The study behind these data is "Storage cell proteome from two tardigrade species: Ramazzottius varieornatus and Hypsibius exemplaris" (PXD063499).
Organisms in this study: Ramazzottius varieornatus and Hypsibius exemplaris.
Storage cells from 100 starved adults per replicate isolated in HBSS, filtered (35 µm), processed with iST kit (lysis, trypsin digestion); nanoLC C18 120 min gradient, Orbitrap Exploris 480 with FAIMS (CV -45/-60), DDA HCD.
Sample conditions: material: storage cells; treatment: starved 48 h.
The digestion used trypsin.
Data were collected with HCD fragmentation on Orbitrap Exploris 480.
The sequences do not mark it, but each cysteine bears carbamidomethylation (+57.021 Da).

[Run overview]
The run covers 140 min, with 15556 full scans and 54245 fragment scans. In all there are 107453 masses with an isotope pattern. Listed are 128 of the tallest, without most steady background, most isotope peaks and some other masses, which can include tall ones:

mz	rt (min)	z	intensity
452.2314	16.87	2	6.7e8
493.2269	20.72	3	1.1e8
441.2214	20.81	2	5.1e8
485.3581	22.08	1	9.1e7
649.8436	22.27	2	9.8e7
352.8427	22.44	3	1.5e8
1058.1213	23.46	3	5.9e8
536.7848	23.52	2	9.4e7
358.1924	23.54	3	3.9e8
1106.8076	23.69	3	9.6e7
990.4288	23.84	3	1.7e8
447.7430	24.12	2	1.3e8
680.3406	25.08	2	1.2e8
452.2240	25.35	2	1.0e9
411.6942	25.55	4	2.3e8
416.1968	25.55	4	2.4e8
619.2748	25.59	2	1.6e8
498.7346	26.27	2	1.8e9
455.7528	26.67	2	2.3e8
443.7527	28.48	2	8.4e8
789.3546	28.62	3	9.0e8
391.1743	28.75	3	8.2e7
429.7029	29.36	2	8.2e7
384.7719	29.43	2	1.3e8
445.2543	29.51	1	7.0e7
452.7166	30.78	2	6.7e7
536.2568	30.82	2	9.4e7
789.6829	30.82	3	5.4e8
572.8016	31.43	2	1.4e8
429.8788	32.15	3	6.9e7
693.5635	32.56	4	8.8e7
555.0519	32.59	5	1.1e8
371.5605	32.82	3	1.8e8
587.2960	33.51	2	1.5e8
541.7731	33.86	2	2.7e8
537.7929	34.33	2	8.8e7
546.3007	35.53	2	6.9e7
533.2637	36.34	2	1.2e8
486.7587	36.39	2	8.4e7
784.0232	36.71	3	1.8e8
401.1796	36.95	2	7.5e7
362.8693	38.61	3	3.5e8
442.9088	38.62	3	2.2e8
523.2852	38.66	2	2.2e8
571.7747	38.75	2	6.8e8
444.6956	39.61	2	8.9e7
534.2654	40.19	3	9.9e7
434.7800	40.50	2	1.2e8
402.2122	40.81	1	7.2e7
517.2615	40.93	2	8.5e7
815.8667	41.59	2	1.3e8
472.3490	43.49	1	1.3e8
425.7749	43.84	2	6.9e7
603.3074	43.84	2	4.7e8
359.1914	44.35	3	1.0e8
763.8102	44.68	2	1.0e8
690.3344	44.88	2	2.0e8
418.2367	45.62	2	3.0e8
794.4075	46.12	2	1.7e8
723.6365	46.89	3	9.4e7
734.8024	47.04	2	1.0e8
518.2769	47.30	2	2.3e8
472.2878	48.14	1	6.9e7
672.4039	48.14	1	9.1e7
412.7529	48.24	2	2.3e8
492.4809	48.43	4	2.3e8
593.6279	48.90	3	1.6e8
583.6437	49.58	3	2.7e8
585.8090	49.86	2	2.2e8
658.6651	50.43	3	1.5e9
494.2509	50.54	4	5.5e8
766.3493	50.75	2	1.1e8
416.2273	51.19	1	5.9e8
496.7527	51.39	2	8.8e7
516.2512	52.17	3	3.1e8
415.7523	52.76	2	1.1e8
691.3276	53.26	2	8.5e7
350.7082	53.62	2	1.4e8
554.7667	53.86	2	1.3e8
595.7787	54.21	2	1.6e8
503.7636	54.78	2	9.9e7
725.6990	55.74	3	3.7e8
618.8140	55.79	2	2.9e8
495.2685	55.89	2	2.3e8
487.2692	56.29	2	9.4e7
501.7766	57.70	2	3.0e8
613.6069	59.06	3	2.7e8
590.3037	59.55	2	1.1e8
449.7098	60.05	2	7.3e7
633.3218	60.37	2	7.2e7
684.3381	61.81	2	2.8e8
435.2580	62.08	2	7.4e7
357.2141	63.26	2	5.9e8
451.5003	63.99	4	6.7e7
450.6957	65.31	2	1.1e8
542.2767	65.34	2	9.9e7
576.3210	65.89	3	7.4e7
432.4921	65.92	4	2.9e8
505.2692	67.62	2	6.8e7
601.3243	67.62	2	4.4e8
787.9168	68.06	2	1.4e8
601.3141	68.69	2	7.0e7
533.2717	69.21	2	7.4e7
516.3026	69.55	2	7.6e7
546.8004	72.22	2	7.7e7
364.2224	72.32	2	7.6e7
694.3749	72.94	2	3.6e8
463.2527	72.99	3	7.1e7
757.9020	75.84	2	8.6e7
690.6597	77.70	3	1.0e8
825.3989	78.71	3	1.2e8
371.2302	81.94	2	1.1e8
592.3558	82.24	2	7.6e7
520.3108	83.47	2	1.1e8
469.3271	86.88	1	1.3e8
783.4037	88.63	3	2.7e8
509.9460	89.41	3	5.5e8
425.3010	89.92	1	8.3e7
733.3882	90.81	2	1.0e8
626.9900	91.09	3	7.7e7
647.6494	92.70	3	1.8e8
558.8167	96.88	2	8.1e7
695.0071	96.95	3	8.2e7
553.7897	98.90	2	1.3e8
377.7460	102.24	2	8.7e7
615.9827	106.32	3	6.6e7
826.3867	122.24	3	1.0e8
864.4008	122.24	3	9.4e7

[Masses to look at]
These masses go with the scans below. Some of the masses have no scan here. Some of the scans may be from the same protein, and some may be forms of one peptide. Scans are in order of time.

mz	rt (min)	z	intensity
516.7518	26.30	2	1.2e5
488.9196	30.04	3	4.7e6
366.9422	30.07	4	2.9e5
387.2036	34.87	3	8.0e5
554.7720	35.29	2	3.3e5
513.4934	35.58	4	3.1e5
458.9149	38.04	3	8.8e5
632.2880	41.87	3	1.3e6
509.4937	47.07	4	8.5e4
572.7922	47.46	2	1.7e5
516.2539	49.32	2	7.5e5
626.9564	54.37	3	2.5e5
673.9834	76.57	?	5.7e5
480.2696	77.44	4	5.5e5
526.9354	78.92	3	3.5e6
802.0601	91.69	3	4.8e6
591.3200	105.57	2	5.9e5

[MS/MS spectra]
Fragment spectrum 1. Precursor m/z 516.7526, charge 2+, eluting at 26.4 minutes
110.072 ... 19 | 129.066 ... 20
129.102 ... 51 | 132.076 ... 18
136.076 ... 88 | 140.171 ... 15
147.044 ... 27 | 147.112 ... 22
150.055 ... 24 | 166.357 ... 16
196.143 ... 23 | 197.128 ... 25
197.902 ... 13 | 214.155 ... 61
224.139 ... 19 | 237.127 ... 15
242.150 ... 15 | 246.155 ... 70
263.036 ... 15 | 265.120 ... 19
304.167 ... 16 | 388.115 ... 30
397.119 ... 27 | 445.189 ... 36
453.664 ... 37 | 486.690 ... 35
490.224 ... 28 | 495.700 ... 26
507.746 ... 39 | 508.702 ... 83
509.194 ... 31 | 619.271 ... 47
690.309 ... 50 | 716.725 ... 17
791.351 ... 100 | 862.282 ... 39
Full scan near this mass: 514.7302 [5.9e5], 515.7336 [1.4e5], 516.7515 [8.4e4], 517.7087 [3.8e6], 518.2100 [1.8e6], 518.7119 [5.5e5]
Assignment: QLTAEEDAR
ID confidence: 90%
Source protein: ubiquitinyl hydrolase 1 (RvY_18852-1, A0A1D1W8N5)
Identified fragments: 214.155 -> a2 | 224.139 -> b2-H2O | 242.150 -> b2 | 246.155 -> y2 | 490.224 -> y4 | 507.746 -> p-H2O^2 | 619.271 -> y5 | 690.309 -> y6 | 791.351 -> y7

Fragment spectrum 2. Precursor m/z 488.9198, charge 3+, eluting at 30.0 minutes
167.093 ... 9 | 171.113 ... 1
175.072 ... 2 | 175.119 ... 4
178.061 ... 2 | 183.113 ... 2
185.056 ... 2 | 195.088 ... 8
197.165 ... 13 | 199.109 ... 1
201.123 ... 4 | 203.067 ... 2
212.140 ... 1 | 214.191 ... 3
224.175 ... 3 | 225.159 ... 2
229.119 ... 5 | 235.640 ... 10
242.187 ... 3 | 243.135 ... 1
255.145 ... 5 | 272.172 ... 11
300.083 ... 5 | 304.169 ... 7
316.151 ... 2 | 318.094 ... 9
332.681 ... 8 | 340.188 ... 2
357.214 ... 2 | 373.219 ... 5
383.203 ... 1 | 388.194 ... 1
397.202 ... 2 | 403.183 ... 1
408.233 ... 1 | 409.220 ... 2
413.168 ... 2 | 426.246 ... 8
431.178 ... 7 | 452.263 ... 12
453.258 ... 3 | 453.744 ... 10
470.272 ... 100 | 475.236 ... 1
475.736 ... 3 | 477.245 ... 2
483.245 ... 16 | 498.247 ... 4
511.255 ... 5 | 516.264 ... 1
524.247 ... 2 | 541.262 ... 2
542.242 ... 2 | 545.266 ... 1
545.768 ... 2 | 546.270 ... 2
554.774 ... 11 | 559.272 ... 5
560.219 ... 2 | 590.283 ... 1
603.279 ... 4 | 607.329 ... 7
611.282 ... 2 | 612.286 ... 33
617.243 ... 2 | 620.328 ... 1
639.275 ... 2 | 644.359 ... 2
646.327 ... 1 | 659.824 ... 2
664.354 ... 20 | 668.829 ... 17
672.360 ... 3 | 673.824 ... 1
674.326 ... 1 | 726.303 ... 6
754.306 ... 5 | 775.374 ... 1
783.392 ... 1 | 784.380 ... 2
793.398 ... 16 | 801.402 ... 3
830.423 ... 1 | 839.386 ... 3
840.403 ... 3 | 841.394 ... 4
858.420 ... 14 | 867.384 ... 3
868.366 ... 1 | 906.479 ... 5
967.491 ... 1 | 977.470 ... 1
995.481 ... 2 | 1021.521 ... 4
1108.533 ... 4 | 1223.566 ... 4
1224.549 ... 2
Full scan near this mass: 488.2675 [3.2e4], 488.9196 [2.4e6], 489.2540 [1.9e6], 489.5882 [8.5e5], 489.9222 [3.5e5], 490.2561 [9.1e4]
Assignment: KIDSDLEGHPTPR
ID confidence: 99%
Source protein: transketolase (RvY_05085-1, A0A1D1V0K1)
Identified fragments: 167.093 -> int GH-CO | 171.113 -> int PT-CO | 175.072 -> int DS-CO | 175.119 -> y1 | 185.056 -> int DS-H2O | 195.088 -> int GH | 199.109 -> int PT | 201.123 -> int ID-CO | 203.067 -> int DS | 214.191 -> a2 | 224.175 -> b2-H2O | 225.159 -> b2-NH3 | 229.119 -> int ID | 235.640 -> y4^2 | 242.187 -> b2 | 243.135 -> int LE | 255.145 -> y2-NH3 | 272.172 -> y2 | 300.083 -> int DSD-H2O | 304.169 -> y5^2 | 316.151 -> int IDS | 318.094 -> int DSD | 332.681 -> y6^2 | 340.188 -> b3-NH3 | 357.214 -> b3 | 373.219 -> y3 | 388.194 -> y7-H2O^2 | 397.202 -> y7^2 | 431.178 -> int IDSD | 452.263 -> y4-H2O | 453.744 -> y8^2 | 470.272 -> y4 | 483.245 -> p-NH3^3 | 498.247 -> b9^2 | 511.255 -> y9^2 | 541.262 -> b5-H2O | 542.242 -> b5-NH3 | 545.768 -> y10-H2O^2 | 554.774 -> y10^2 | 559.272 -> b5 | 603.279 -> y11-H2O^2 | 607.329 -> y5 | 612.286 -> y11^2 | 644.359 -> a6 | 659.824 -> y12-H2O^2 | 664.354 -> y6 | 668.829 -> y12^2 | 672.360 -> b6 | 783.392 -> b7-H2O | 784.380 -> b7-NH3 | 793.398 -> y7 | 801.402 -> b7 | 830.423 -> a8 | 840.403 -> b8-H2O | 841.394 -> b8-NH3 | 858.420 -> b8 | 906.479 -> y8 | 967.491 -> a9 | 977.470 -> b9-H2O | 995.481 -> b9 | 1108.533 -> y10 | 1223.566 -> y11

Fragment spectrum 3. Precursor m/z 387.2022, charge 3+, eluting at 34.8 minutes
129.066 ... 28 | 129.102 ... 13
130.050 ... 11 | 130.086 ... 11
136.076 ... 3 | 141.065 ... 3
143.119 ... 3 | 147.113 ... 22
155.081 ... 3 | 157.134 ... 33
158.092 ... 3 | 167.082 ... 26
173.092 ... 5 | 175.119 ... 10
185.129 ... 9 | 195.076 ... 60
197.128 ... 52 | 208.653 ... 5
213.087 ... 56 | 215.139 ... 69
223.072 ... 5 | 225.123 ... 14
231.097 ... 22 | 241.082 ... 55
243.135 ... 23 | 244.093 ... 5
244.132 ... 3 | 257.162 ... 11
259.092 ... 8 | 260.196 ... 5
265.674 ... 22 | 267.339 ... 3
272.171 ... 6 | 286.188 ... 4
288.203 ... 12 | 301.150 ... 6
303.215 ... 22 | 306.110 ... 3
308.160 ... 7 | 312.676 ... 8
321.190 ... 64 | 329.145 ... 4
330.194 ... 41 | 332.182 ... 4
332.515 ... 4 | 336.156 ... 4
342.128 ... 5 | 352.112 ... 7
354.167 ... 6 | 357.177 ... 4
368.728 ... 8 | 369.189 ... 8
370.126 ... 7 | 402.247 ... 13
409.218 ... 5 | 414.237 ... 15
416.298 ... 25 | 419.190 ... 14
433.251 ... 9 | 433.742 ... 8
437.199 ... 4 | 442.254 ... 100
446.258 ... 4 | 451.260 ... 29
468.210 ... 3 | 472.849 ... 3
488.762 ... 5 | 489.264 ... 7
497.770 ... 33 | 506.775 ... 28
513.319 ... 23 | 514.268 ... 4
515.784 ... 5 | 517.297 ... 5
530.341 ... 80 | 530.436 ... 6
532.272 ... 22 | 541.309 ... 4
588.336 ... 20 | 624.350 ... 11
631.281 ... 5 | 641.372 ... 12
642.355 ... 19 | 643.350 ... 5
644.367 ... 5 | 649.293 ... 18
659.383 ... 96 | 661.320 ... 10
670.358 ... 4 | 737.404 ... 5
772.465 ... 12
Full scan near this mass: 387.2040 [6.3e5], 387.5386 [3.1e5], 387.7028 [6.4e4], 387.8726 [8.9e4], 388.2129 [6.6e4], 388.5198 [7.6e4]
Assignment: EEELENLRK
ID confidence: 99%
Source protein: transketolase (RvY_05085-1, A0A1D1V0K1)
Identified fragments: 129.102 -> y1-H2O | 130.086 -> y1-NH3 | 147.113 -> y1 | 208.653 -> y3^2 | 215.139 -> int EL-CO | 225.123 -> int EL-H2O | 231.097 -> a2 | 241.082 -> b2-H2O | 243.135 -> int EL | 244.093 -> int EN | 257.162 -> y4-NH3^2 | 259.092 -> b2 | 265.674 -> y4^2 | 286.188 -> y2-NH3 | 303.215 -> y2 | 321.190 -> y5-H2O^2 | 330.194 -> y5^2 | 357.177 -> int LEN | 370.126 -> b3-H2O | 416.298 -> y3 | 442.254 -> y7-H2O^2 | 451.260 -> y7^2 | 506.775 -> y8-H2O^2 | 513.319 -> y4-NH3 | 515.784 -> y8^2 | 530.341 -> y4 | 641.372 -> y5-H2O | 642.355 -> y5-NH3 | 659.383 -> y5 | 772.465 -> y6

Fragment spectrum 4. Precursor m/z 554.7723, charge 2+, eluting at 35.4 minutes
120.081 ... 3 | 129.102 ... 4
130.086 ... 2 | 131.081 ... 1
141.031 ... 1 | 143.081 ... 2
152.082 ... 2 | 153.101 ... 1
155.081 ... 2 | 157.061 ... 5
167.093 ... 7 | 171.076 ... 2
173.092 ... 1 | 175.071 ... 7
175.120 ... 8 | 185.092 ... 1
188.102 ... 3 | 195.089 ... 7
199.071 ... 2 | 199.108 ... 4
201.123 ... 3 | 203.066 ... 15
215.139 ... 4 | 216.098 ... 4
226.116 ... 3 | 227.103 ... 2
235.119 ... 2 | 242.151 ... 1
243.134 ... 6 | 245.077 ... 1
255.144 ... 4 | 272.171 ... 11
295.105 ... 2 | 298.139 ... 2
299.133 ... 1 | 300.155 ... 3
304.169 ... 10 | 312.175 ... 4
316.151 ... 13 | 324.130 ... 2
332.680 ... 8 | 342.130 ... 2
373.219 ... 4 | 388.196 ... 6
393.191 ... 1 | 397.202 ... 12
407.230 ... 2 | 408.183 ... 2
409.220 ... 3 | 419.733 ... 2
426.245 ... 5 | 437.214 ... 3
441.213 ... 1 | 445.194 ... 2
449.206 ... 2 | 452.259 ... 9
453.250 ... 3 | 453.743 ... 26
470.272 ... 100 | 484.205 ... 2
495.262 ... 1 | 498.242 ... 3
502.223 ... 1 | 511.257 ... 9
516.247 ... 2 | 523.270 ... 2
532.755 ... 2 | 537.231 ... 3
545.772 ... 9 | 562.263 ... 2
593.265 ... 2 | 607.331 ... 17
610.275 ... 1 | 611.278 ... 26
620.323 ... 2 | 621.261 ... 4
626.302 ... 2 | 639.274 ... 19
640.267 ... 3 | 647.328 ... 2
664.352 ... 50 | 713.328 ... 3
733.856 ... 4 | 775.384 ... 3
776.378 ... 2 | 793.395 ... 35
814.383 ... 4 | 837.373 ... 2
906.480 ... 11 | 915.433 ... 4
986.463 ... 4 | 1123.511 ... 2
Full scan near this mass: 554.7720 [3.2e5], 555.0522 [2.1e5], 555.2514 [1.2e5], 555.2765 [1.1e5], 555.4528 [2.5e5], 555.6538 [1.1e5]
Compared with scan 2, this peptide measures about 356.21 Da lighter. The peaks in common include scan 2's y5^2, y6, y6^2, y7, y7^2, y8, y8^2 and y9^2. Shifted by that mass: that scan's b5 to 203.066 (b2 here), b6 to 316.151 (b3 here), b7 to 445.194 (b4 here), b9 to 639.274 (b6 here).
Assignment: SDLEGHPTPR
ID confidence: 99%
Source protein: transketolase (RvY_05085-1, A0A1D1V0K1)
Identified fragments: 167.093 -> int GH-CO | 175.071 -> a2 | 175.120 -> y1 | 195.089 -> int GH | 199.108 -> int PT | 203.066 -> b2 | 215.139 -> int LE-CO | 235.119 -> int HP | 243.134 -> int LE | 255.144 -> y2-NH3 | 272.171 -> y2 | 298.139 -> b3-H2O | 300.155 -> int LEG | 304.169 -> y5^2 | 316.151 -> b3 | 324.130 -> int EGH | 332.680 -> y6^2 | 373.219 -> y3 | 388.196 -> y7-H2O^2 | 393.191 -> int GHPT | 397.202 -> y7^2 | 437.214 -> int LEGH | 445.194 -> b4 | 452.259 -> y4-H2O | 453.250 -> y4-NH3 | 453.743 -> y8^2 | 470.272 -> y4 | 484.205 -> b5-H2O | 511.257 -> y9^2 | 545.772 -> p-H2O^2 | 607.331 -> y5 | 611.278 -> a6 | 621.261 -> b6-H2O | 639.274 -> b6 | 647.328 -> y6-NH3 | 664.352 -> y6 | 775.384 -> y7-H2O | 793.395 -> y7 | 837.373 -> b8 | 906.480 -> y8

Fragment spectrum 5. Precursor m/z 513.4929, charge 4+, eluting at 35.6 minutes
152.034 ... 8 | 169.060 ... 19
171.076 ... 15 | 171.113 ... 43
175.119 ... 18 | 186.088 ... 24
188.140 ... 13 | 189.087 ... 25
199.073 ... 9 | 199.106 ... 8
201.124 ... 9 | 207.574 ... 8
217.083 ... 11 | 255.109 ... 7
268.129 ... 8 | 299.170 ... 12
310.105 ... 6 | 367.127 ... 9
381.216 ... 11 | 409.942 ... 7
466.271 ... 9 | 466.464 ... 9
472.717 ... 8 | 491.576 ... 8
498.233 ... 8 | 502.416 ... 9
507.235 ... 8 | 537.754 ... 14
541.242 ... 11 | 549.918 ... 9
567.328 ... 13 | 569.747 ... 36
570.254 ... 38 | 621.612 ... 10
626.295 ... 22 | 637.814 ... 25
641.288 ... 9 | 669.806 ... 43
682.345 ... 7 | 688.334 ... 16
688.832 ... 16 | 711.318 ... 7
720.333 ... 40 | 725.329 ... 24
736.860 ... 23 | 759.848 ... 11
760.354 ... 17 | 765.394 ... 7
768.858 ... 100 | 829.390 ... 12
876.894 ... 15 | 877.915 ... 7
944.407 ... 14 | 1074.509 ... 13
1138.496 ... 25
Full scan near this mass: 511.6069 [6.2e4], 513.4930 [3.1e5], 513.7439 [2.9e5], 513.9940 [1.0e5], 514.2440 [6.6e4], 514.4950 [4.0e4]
Assignment: LGQSEPTSIGHDM[+15.9949]DTYKR
ID confidence: 50%
Other possibilities: LGQSEPTSLGHDM[+15.9949]DTYKR (confidence 50%)
These differ only by I and L, which have the same mass.
Source protein: transketolase (RvY_05085-1, A0A1D1V0K1)
Identified fragments, taking the likeliest candidate: 171.076 -> int TS-H2O | 171.113 -> b2 | 175.119 -> y1 | 186.088 -> int GQ | 189.087 -> int TS | 199.073 -> int SE-H2O | 199.106 -> int PT | 201.124 -> int SI | 217.083 -> int SE | 299.170 -> b3 | 466.271 -> y3 | 472.717 -> y7^2 | 537.754 -> y9-CH4SO^2 | 541.242 -> y8^2 | 567.328 -> y4 | 569.747 -> y9^2 | 570.254 -> y9^2 iso1 | 626.295 -> y10^2 | 637.814 -> y11-CH4SO^2 | 669.806 -> y11^2 | 682.345 -> y5 | 688.334 -> y12-CH4SO^2 | 688.832 -> y12-CH4SO^2 iso1 | 711.318 -> y12-H2O^2 | 720.333 -> y12^2 | 736.860 -> y13-CH4SO^2 | 759.848 -> y13-H2O^2 | 760.354 -> y13-NH3^2 | 765.394 -> y6-CH4SO | 768.858 -> y13^2 | 829.390 -> y6 | 876.894 -> y15^2 | 944.407 -> y7 | 1138.496 -> y9

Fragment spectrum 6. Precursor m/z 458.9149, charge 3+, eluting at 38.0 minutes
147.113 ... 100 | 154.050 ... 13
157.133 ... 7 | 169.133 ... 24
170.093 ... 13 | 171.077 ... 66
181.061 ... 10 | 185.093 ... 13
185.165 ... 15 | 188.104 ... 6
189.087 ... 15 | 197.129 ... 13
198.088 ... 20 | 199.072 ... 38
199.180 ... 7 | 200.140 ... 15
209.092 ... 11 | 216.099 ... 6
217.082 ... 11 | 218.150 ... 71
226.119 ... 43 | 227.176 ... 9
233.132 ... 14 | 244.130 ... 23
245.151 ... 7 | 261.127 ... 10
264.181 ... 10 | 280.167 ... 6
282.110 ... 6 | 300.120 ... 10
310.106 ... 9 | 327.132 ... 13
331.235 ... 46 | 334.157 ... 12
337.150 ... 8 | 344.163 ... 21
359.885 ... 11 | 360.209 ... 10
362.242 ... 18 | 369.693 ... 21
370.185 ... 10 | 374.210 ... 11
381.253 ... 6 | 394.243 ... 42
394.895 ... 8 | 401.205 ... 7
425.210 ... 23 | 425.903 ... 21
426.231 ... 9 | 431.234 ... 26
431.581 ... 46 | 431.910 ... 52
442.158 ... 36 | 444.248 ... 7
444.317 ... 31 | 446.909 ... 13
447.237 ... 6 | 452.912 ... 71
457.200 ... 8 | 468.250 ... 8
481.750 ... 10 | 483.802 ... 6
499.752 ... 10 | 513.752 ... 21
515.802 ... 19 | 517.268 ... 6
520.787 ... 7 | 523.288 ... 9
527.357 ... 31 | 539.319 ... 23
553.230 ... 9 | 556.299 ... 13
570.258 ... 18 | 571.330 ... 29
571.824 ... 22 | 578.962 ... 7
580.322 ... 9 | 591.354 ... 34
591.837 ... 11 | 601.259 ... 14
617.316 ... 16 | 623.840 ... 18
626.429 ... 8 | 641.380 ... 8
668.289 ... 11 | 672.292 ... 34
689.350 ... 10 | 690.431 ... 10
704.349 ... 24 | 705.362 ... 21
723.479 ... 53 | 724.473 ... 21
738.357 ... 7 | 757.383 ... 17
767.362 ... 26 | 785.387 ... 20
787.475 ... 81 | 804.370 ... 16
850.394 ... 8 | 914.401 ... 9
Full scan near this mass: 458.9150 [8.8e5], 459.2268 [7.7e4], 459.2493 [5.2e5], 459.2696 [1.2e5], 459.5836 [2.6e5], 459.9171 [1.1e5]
Assignment: QSEDKPVM[+15.9949]ILAK
ID confidence: 99%
Source protein: transketolase (RvY_05085-1, A0A1D1V0K1)
Identified fragments: 147.113 -> y1 | 188.104 -> a2 | 198.088 -> b2-H2O | 199.072 -> b2-NH3 | 200.140 -> y2-H2O | 216.099 -> b2 | 218.150 -> y2 | 327.132 -> b3-H2O | 331.235 -> y3 | 334.157 -> b6-H2O^2 | 344.163 -> int PVM[+15.9949] | 362.242 -> y7-CH4SO^2 | 374.210 -> int M[+15.9949]IL | 394.243 -> y7^2 | 442.158 -> b4-H2O | 444.317 -> y4 | 452.912 -> p-H2O^3 | 483.802 -> y9-CH4SO^2 | 513.752 -> b9-H2O^2 | 515.802 -> y9^2 | 527.357 -> y5-CH4SO | 570.258 -> b5-H2O | 580.322 -> y10^2 | 591.354 -> y5 | 591.837 -> y11-CH4SO^2 | 623.840 -> y11^2 | 626.429 -> y6-CH4SO | 668.289 -> b6-NH3 | 723.479 -> y7-CH4SO | 767.362 -> b7-NH3 | 787.475 -> y7 | 914.401 -> b8-NH3

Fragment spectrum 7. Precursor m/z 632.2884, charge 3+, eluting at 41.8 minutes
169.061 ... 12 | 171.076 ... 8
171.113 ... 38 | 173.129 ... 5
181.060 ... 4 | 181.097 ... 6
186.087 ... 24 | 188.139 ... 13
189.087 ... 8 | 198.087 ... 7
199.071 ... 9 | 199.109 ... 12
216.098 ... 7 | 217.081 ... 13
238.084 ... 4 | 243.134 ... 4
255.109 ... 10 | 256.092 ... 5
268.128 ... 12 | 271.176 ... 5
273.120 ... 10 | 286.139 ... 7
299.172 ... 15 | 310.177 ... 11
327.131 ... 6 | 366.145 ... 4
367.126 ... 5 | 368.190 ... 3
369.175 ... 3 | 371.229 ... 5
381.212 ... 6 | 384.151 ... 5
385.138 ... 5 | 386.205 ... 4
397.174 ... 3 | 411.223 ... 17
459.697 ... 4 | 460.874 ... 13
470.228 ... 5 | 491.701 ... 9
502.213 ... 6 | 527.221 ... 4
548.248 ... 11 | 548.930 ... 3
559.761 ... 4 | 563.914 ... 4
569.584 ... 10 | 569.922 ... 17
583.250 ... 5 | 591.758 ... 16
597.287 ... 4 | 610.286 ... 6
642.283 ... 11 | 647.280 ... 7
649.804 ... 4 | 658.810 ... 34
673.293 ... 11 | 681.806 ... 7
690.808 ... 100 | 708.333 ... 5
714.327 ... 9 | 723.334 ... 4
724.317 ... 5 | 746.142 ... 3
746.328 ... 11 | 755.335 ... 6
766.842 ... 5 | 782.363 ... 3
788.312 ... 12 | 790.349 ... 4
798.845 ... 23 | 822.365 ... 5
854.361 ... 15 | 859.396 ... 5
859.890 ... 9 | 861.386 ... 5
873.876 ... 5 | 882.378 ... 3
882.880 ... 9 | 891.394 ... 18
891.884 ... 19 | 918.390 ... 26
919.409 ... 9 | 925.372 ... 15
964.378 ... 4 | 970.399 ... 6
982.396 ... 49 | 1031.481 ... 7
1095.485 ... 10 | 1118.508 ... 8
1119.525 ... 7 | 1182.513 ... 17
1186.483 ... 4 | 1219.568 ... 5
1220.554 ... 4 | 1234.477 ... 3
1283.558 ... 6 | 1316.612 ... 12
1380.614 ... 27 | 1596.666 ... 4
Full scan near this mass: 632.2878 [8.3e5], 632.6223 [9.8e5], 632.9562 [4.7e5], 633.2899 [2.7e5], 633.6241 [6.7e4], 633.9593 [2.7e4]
Assignment: LGQSEPTSIGHDM[+15.9949]DTYK
ID confidence: 50%
Other possibilities: LGQSEPTSLGHDM[+15.9949]DTYK (confidence 50%)
These differ only by I and L, which have the same mass.
Source protein: transketolase (RvY_05085-1, A0A1D1V0K1)
Identified fragments, taking the likeliest candidate: 171.076 -> int TS-H2O | 171.113 -> b2 | 181.097 -> int PT-H2O | 186.087 -> int GQ | 189.087 -> int TS | 198.087 -> int QS-H2O | 199.071 -> int SE-H2O | 199.109 -> int PT | 216.098 -> int QS | 217.081 -> int SE | 255.109 -> int GQS-H2O | 268.128 -> int PTS-H2O | 271.176 -> a3 | 273.120 -> int GQS | 286.139 -> int PTS | 299.172 -> b3 | 310.177 -> y2 | 368.190 -> b4-H2O | 369.175 -> b4-NH3 | 386.205 -> b4 | 411.223 -> y3 | 491.701 -> y8^2 | 548.248 -> y9^2 | 559.761 -> y10-CH4SO^2 | 583.250 -> y10-NH3^2 | 591.758 -> y10^2 | 610.286 -> y11-CH4SO^2 | 642.283 -> y11^2 | 658.810 -> y12-CH4SO^2 | 673.293 -> y5 | 681.806 -> y12-H2O^2 | 690.808 -> y12^2 | 723.334 -> y13-CH4SO^2 | 724.317 -> y6-CH4SO | 746.328 -> y13-H2O^2 | 755.335 -> y13^2 | 782.363 -> b8-H2O | 788.312 -> y6 | 798.845 -> y14^2 | 854.361 -> y15-NH3^2 | 882.378 -> y16-H2O^2 | 882.880 -> y16-NH3^2 | 891.394 -> y16^2 | 925.372 -> y7 | 964.378 -> y8-H2O | 982.396 -> y8 | 1031.481 -> y9-CH4SO | 1095.485 -> y9 | 1118.508 -> y10-CH4SO | 1182.513 -> y10 | 1219.568 -> y11-CH4SO | 1283.558 -> y11 | 1316.612 -> y12-CH4SO | 1380.614 -> y12 | 1596.666 -> y14

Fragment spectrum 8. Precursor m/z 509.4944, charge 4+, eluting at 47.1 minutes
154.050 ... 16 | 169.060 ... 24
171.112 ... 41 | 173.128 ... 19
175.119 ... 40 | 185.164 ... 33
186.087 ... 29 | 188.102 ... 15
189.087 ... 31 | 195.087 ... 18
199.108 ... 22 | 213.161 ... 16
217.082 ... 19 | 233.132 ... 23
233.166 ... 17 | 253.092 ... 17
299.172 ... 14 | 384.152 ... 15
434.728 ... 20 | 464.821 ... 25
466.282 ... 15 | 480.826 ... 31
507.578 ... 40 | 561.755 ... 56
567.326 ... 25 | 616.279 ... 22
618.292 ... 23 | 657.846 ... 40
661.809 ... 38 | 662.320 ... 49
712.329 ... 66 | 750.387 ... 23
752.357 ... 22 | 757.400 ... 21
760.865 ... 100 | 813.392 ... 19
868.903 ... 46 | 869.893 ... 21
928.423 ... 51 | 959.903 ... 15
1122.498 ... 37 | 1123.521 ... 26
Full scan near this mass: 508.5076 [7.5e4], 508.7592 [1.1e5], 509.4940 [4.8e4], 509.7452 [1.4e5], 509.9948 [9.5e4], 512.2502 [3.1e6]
Assignment: LGQSEPTSIGHDMDTYKR
ID confidence: 50%
Other possibilities: LGQSEPTSLGHDMDTYKR (confidence 50%)
These differ only by I and L, which have the same mass.
Source protein: transketolase (RvY_05085-1, A0A1D1V0K1)
Identified fragments, taking the likeliest candidate: 171.112 -> b2 | 175.119 -> y1 | 186.087 -> int GQ | 189.087 -> int TS | 195.087 -> int GH | 199.108 -> int PT | 217.082 -> int SE | 253.092 -> int HD | 299.172 -> b3 | 466.282 -> y3 | 507.578 -> y13^3 | 561.755 -> y9^2 | 567.326 -> y4 | 618.292 -> y10^2 | 661.809 -> y11^2 | 712.329 -> y12^2 | 752.357 -> y13-NH3^2 | 760.865 -> y13^2 | 813.392 -> y6 | 868.903 -> y15^2 | 928.423 -> y7 | 1122.498 -> y9

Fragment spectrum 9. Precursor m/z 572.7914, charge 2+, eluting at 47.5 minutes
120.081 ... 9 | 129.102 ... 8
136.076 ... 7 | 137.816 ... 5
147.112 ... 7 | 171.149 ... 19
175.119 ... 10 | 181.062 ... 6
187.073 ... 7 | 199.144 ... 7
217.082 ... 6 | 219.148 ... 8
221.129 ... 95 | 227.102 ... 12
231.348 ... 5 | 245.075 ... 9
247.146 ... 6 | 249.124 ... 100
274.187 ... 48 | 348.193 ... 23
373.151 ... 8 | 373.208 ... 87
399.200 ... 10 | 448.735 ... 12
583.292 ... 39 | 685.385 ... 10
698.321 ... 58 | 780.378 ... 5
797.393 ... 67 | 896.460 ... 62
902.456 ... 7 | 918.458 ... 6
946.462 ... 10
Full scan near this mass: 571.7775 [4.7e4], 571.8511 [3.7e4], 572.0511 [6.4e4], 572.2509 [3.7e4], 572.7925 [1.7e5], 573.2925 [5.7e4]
Assignment: TFVVDGHDVR
ID confidence: 99%
Source protein: transketolase (RvY_05085-1, A0A1D1V0K1)
Identified fragments: 120.081 -> imm(F) | 171.149 -> int VV-CO | 175.119 -> y1 | 199.144 -> int VV | 219.148 -> int FV-CO | 221.129 -> a2 | 247.146 -> int FV | 249.124 -> b2 | 274.187 -> y2 | 348.193 -> b3 | 399.200 -> y7^2 | 448.735 -> y8^2 | 583.292 -> y5 | 698.321 -> y6 | 780.378 -> y7-NH3 | 797.393 -> y7 | 896.460 -> y8

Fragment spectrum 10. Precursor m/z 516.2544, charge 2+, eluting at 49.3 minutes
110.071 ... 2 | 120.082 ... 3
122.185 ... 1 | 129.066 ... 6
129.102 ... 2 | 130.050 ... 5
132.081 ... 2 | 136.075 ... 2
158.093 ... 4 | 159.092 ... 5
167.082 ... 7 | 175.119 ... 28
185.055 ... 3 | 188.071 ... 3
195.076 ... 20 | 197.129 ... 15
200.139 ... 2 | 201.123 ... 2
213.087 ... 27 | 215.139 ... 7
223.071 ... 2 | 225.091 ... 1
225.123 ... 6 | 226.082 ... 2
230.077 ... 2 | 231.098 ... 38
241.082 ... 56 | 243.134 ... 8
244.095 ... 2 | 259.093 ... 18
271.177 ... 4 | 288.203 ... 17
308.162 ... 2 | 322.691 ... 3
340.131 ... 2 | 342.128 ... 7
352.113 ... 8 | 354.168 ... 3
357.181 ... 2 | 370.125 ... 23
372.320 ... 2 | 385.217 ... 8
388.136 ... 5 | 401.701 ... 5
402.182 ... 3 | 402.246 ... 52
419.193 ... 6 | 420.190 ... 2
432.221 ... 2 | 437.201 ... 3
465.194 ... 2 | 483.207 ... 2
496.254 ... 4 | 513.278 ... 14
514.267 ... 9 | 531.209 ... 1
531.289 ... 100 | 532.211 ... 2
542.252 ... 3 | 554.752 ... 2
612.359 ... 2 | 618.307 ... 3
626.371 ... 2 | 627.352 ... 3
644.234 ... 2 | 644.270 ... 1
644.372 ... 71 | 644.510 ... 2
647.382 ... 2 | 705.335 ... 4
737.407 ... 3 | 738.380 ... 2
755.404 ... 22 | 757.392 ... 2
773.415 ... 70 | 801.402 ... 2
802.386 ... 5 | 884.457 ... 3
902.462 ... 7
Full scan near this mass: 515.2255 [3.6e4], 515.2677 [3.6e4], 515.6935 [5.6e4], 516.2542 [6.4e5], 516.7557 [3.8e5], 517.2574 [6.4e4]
Relative to scan 3, this peptide measures about 128.09 Da lighter. The peaks in common include scan 3's b2. Shifted by that mass: that scan's y2 to 175.119 (y1 here), y3 to 288.203 (y2 here), y4 to 402.246 (y3 here), y5 to 531.289 (y4 here), y6 to 644.372 (y5 here).
Assignment: EEELENLR
ID confidence: 99%
Source protein: transketolase (RvY_05085-1, A0A1D1V0K1)
Identified fragments: 158.093 -> y1-NH3 | 175.119 -> y1 | 215.139 -> int EL-CO | 225.123 -> int EL-H2O | 226.082 -> int EN-H2O | 231.098 -> a2 | 241.082 -> b2-H2O | 243.134 -> int EL | 244.095 -> int EN | 259.093 -> b2 | 271.177 -> y2-NH3 | 288.203 -> y2 | 322.691 -> y5^2 | 370.125 -> b3-H2O | 385.217 -> y3-NH3 | 388.136 -> b3 | 402.246 -> y3 | 483.207 -> b4-H2O | 513.278 -> y4-H2O | 514.267 -> y4-NH3 | 531.289 -> y4 | 627.352 -> y5-NH3 | 644.372 -> y5 | 755.404 -> y6-H2O | 773.415 -> y6 | 902.462 -> y7

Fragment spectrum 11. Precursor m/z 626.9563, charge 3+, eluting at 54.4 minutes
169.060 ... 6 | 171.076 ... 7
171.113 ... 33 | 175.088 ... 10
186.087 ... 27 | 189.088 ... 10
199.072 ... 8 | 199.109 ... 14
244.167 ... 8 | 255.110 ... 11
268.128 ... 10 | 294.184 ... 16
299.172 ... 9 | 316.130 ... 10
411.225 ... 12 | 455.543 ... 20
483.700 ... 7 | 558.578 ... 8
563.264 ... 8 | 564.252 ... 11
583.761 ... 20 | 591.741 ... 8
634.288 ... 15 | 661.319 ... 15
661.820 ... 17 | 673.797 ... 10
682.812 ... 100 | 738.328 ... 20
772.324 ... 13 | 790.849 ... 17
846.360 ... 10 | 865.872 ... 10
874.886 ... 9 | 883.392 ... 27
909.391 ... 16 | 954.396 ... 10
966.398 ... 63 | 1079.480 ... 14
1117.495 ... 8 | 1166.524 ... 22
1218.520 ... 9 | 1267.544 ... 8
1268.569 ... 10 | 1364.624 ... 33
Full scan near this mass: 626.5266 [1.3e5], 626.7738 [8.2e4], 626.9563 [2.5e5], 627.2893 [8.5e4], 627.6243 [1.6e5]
Assignment: LGQSEPTSIGHDMDTYK
ID confidence: 50%
Other possibilities: LGQSEPTSLGHDMDTYK (confidence 50%)
These differ only by I and L, which have the same mass.
Source protein: transketolase (RvY_05085-1, A0A1D1V0K1)
Identified fragments, taking the likeliest candidate: 171.076 -> int TS-H2O | 171.113 -> b2 | 186.087 -> int GQ | 189.088 -> int TS | 199.109 -> int PT | 299.172 -> b3 | 411.225 -> y3 | 483.700 -> y8^2 | 583.761 -> y10^2 | 634.288 -> y11^2 | 673.797 -> y12-H2O^2 | 682.812 -> y12^2 | 738.328 -> y13-H2O^2 | 772.324 -> y6 | 790.849 -> y14^2 | 846.360 -> y15-NH3^2 | 874.886 -> y16-NH3^2 | 883.392 -> y16^2 | 909.391 -> y7 | 966.398 -> y8 | 1079.480 -> y9 | 1166.524 -> y10 | 1267.544 -> y11 | 1364.624 -> y12

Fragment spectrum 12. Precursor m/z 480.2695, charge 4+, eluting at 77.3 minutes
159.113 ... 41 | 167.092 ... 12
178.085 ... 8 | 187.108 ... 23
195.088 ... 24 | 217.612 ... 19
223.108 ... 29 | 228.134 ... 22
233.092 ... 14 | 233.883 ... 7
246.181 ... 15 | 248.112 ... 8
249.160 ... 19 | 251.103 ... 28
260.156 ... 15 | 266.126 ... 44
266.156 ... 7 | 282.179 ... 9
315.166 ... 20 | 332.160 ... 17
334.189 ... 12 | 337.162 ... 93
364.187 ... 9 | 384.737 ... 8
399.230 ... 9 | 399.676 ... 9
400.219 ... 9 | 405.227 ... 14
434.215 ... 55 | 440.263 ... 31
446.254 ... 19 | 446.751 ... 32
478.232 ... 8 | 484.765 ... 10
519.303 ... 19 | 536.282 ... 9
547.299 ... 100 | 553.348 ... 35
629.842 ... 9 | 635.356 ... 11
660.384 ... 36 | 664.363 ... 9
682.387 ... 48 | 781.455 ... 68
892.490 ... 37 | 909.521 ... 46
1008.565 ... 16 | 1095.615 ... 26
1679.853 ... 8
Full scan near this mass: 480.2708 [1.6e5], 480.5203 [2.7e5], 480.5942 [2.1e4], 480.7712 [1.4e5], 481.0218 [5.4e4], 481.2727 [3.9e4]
Assignment: GHAAPILYSVQVELGHVK
ID confidence: 99%
Source protein: transketolase (RvY_05085-1, A0A1D1V0K1)
Identified fragments: 159.113 -> int SV-CO | 167.092 -> a2 | 187.108 -> int SV | 195.088 -> b2 | 217.612 -> b5^2 | 223.108 -> int YS-CO | 228.134 -> y6^3 | 233.092 -> int YS-H2O | 246.181 -> y2 | 248.112 -> b3-H2O | 251.103 -> int YS | 266.126 -> b3 | 282.179 -> int API | 315.166 -> int SVQ | 337.162 -> b4 | 364.187 -> int LYS | 434.215 -> b5 | 440.263 -> y4 | 446.254 -> y8-H2O^2 | 446.751 -> y8-NH3^2 | 478.232 -> int YSVQ | 519.303 -> a6 | 547.299 -> b6 | 553.348 -> y5 | 629.842 -> y11^2 | 660.384 -> b7 | 682.387 -> y6 | 781.455 -> y7 | 892.490 -> y8-NH3 | 909.521 -> y8 | 1095.615 -> y10

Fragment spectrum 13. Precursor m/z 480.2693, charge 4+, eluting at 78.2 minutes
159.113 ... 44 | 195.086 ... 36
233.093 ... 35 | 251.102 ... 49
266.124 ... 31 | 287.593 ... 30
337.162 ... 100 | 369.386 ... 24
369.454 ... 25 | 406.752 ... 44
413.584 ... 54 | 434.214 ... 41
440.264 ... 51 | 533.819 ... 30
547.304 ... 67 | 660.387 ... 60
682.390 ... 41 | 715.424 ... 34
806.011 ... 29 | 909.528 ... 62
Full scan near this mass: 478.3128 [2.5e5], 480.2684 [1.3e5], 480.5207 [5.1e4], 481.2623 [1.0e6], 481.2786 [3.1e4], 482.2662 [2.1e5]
The same precursor as scan 12. Shared peaks include that scan's b3, b4, b5, b6, b7, y4, y6 and y8.
Assignment: GHAAPILYSVQVELGHVK
ID confidence: 99%
Source protein: transketolase (RvY_05085-1, A0A1D1V0K1)
Identified fragments: 195.086 -> b2 | 233.093 -> int YS-H2O | 251.102 -> int YS | 266.124 -> b3 | 337.162 -> b4 | 434.214 -> b5 | 440.264 -> y4 | 547.304 -> b6 | 660.387 -> b7 | 682.390 -> y6 | 909.528 -> y8

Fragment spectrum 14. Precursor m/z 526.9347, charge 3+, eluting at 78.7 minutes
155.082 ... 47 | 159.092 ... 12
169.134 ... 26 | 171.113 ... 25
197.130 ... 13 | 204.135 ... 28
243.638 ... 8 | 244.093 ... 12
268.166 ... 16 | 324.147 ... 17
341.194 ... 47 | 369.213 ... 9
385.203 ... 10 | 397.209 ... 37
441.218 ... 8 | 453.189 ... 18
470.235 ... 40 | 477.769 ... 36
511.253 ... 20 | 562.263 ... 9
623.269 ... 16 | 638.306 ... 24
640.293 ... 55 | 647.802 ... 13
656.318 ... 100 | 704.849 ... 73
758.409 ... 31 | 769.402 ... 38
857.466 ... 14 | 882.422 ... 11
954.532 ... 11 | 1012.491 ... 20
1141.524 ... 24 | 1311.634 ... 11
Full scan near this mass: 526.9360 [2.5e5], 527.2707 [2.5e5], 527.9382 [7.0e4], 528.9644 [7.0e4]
Assignment: GLPGIENELEWHGK
ID confidence: 99%
Source protein: transketolase (RvY_05085-1, A0A1D1V0K1)
Identified fragments: 155.082 -> int PG | 159.092 -> imm(W) | 171.113 -> b2 | 204.135 -> y2 | 244.093 -> int EN | 268.166 -> b3 | 324.147 -> int WH | 341.194 -> y3 | 385.203 -> y6^2 | 397.209 -> int PGIE | 453.189 -> int EWH | 470.235 -> y12^3 | 511.253 -> int PGIEN | 562.263 -> y9-H2O^2 | 638.306 -> y5-H2O | 640.293 -> int PGIENE | 647.802 -> y11-NH3^2 | 656.318 -> y5 | 704.849 -> y12^2 | 769.402 -> y6 | 1012.491 -> y8 | 1141.524 -> y9 | 1311.634 -> y11

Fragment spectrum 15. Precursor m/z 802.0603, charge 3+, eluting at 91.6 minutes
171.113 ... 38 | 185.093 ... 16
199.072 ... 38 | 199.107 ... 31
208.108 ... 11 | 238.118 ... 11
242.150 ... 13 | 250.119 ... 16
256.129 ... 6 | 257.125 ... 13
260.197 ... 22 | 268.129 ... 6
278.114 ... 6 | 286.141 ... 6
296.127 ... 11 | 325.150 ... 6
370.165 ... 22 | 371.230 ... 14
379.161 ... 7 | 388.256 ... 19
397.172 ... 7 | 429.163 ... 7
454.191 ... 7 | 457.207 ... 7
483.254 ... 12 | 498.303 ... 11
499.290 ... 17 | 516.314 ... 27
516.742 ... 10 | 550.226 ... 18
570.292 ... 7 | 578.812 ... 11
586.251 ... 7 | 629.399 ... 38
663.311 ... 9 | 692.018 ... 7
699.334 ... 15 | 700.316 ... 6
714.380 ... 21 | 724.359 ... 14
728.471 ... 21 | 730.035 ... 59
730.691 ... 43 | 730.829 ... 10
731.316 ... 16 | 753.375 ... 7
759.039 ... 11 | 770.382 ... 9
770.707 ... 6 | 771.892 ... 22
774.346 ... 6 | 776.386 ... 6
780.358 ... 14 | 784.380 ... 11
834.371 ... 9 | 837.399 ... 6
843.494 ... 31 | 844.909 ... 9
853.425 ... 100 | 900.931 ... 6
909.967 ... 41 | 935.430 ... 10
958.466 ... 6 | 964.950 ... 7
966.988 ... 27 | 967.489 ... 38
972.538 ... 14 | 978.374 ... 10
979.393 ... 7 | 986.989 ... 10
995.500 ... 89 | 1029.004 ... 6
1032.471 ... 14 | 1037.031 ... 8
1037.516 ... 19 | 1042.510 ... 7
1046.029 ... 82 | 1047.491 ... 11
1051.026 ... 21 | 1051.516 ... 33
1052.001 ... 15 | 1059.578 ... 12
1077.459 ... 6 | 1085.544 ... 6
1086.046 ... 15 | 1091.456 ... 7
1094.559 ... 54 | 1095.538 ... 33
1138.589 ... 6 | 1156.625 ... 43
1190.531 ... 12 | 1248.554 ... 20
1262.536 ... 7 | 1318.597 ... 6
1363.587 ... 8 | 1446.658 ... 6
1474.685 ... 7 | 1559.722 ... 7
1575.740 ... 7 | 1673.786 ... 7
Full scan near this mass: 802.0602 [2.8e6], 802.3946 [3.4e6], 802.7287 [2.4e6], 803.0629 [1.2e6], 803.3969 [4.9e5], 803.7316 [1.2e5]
Assignment: [+42.0106]-SSPTGNIYDRDPSEDVIQQLK
ID confidence: 99%
Source protein: transketolase (RvY_05085-1, A0A1D1V0K1)
Identified fragments: 171.113 -> int PT-CO | 185.093 -> int SP | 199.072 -> b2-H2O | 199.107 -> int PT | 238.118 -> int PTG-H2O | 242.150 -> int IQ | 256.129 -> int PTG | 257.125 -> int QQ | 260.197 -> y2 | 286.141 -> a3 | 296.127 -> b3-H2O | 371.230 -> y3-NH3 | 388.256 -> y3 | 397.172 -> b4-H2O | 429.163 -> int DPSE | 454.191 -> b5-H2O | 483.254 -> int PTGNI | 498.303 -> y4-H2O | 499.290 -> y4-NH3 | 516.314 -> y4 | 550.226 -> int YDRD | 578.812 -> y10^2 | 586.251 -> b6 | 629.399 -> y5 | 699.334 -> b7 | 714.380 -> y12^2 | 728.471 -> y6 | 730.035 -> y19^3 | 771.892 -> y13^2 | 843.494 -> y7 | 844.909 -> y14-NH3^2 | 853.425 -> y14^2 | 909.967 -> y15^2 | 958.466 -> y16-NH3^2 | 966.988 -> y16^2 | 967.489 -> y16^2 iso1 | 972.538 -> y8 | 986.989 -> y17-NH3^2 | 995.500 -> y17^2 | 1037.516 -> y18-NH3^2 | 1046.029 -> y18^2 | 1059.578 -> y9 | 1085.544 -> y19-H2O^2 | 1086.046 -> y19-NH3^2 | 1094.559 -> y19^2 | 1156.625 -> y10 | 1248.554 -> b11

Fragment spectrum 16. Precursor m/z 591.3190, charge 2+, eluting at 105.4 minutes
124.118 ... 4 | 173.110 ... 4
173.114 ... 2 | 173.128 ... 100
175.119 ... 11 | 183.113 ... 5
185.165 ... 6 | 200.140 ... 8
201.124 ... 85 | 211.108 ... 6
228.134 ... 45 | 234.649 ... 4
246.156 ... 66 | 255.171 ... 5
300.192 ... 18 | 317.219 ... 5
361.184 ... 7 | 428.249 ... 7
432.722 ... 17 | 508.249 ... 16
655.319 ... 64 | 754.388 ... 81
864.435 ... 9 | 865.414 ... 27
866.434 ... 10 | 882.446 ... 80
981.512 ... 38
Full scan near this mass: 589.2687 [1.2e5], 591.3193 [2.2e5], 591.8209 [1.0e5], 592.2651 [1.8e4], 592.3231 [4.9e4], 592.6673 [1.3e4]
Assignment: SLVQVFFDAR
ID confidence: 99%
Source protein: transketolase (RvY_05085-1, A0A1D1V0K1)
Identified fragments: 173.128 -> a2 | 175.119 -> y1 | 183.113 -> b2-H2O | 200.140 -> int VQ-CO | 201.124 -> b2 | 228.134 -> int VQ | 246.156 -> y2 | 300.192 -> b3 | 361.184 -> y3 | 428.249 -> b4 | 432.722 -> y7-H2O^2 | 508.249 -> y4 | 655.319 -> y5 | 754.388 -> y6 | 864.435 -> y7-H2O | 865.414 -> y7-NH3 | 882.446 -> y7 | 981.512 -> y8

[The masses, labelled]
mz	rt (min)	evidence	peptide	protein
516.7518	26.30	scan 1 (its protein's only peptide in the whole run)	QLTAEEDAR	ubiquitinyl hydrolase 1 (A0A1D1W8N5) (rests on one peptide)
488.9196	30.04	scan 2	KIDSDLEGHPTPR	transketolase (A0A1D1V0K1)
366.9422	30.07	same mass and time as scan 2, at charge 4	KIDSDLEGHPTPR	transketolase (A0A1D1V0K1)
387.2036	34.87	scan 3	EEELENLRK	transketolase (A0A1D1V0K1)
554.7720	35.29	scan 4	SDLEGHPTPR	transketolase (A0A1D1V0K1)
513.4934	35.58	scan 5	LGQSEPTSIGHDM[+15.9949]DTYKR (I or L uncertain)	transketolase (A0A1D1V0K1)
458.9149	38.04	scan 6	QSEDKPVM[+15.9949]ILAK	transketolase (A0A1D1V0K1)
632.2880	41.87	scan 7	LGQSEPTSIGHDM[+15.9949]DTYK (I or L uncertain)	transketolase (A0A1D1V0K1)
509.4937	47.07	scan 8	LGQSEPTSIGHDMDTYKR (I or L uncertain)	transketolase (A0A1D1V0K1)
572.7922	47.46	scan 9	TFVVDGHDVR	transketolase (A0A1D1V0K1)
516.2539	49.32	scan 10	EEELENLR	transketolase (A0A1D1V0K1)
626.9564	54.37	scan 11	LGQSEPTSIGHDMDTYK (I or L uncertain)	transketolase (A0A1D1V0K1)
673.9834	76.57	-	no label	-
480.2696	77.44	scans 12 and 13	GHAAPILYSVQVELGHVK	transketolase (A0A1D1V0K1)
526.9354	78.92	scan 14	GLPGIENELEWHGK	transketolase (A0A1D1V0K1)
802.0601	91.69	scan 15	[+42.0106]-SSPTGNIYDRDPSEDVIQQLK	transketolase (A0A1D1V0K1)
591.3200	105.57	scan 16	SLVQVFFDAR	transketolase (A0A1D1V0K1)

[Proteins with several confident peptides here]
- Scans 2, 3, 4, 5, 6, 7, 8, 9, 10, 11, 12, 13, 14, 15 and 16: 12 peptides of transketolase (RvY_05085-1, A0A1D1V0K1). These scans cover residues 2-22, 82-120, 193-210, 219-250 and 256-269 of its 638 residues.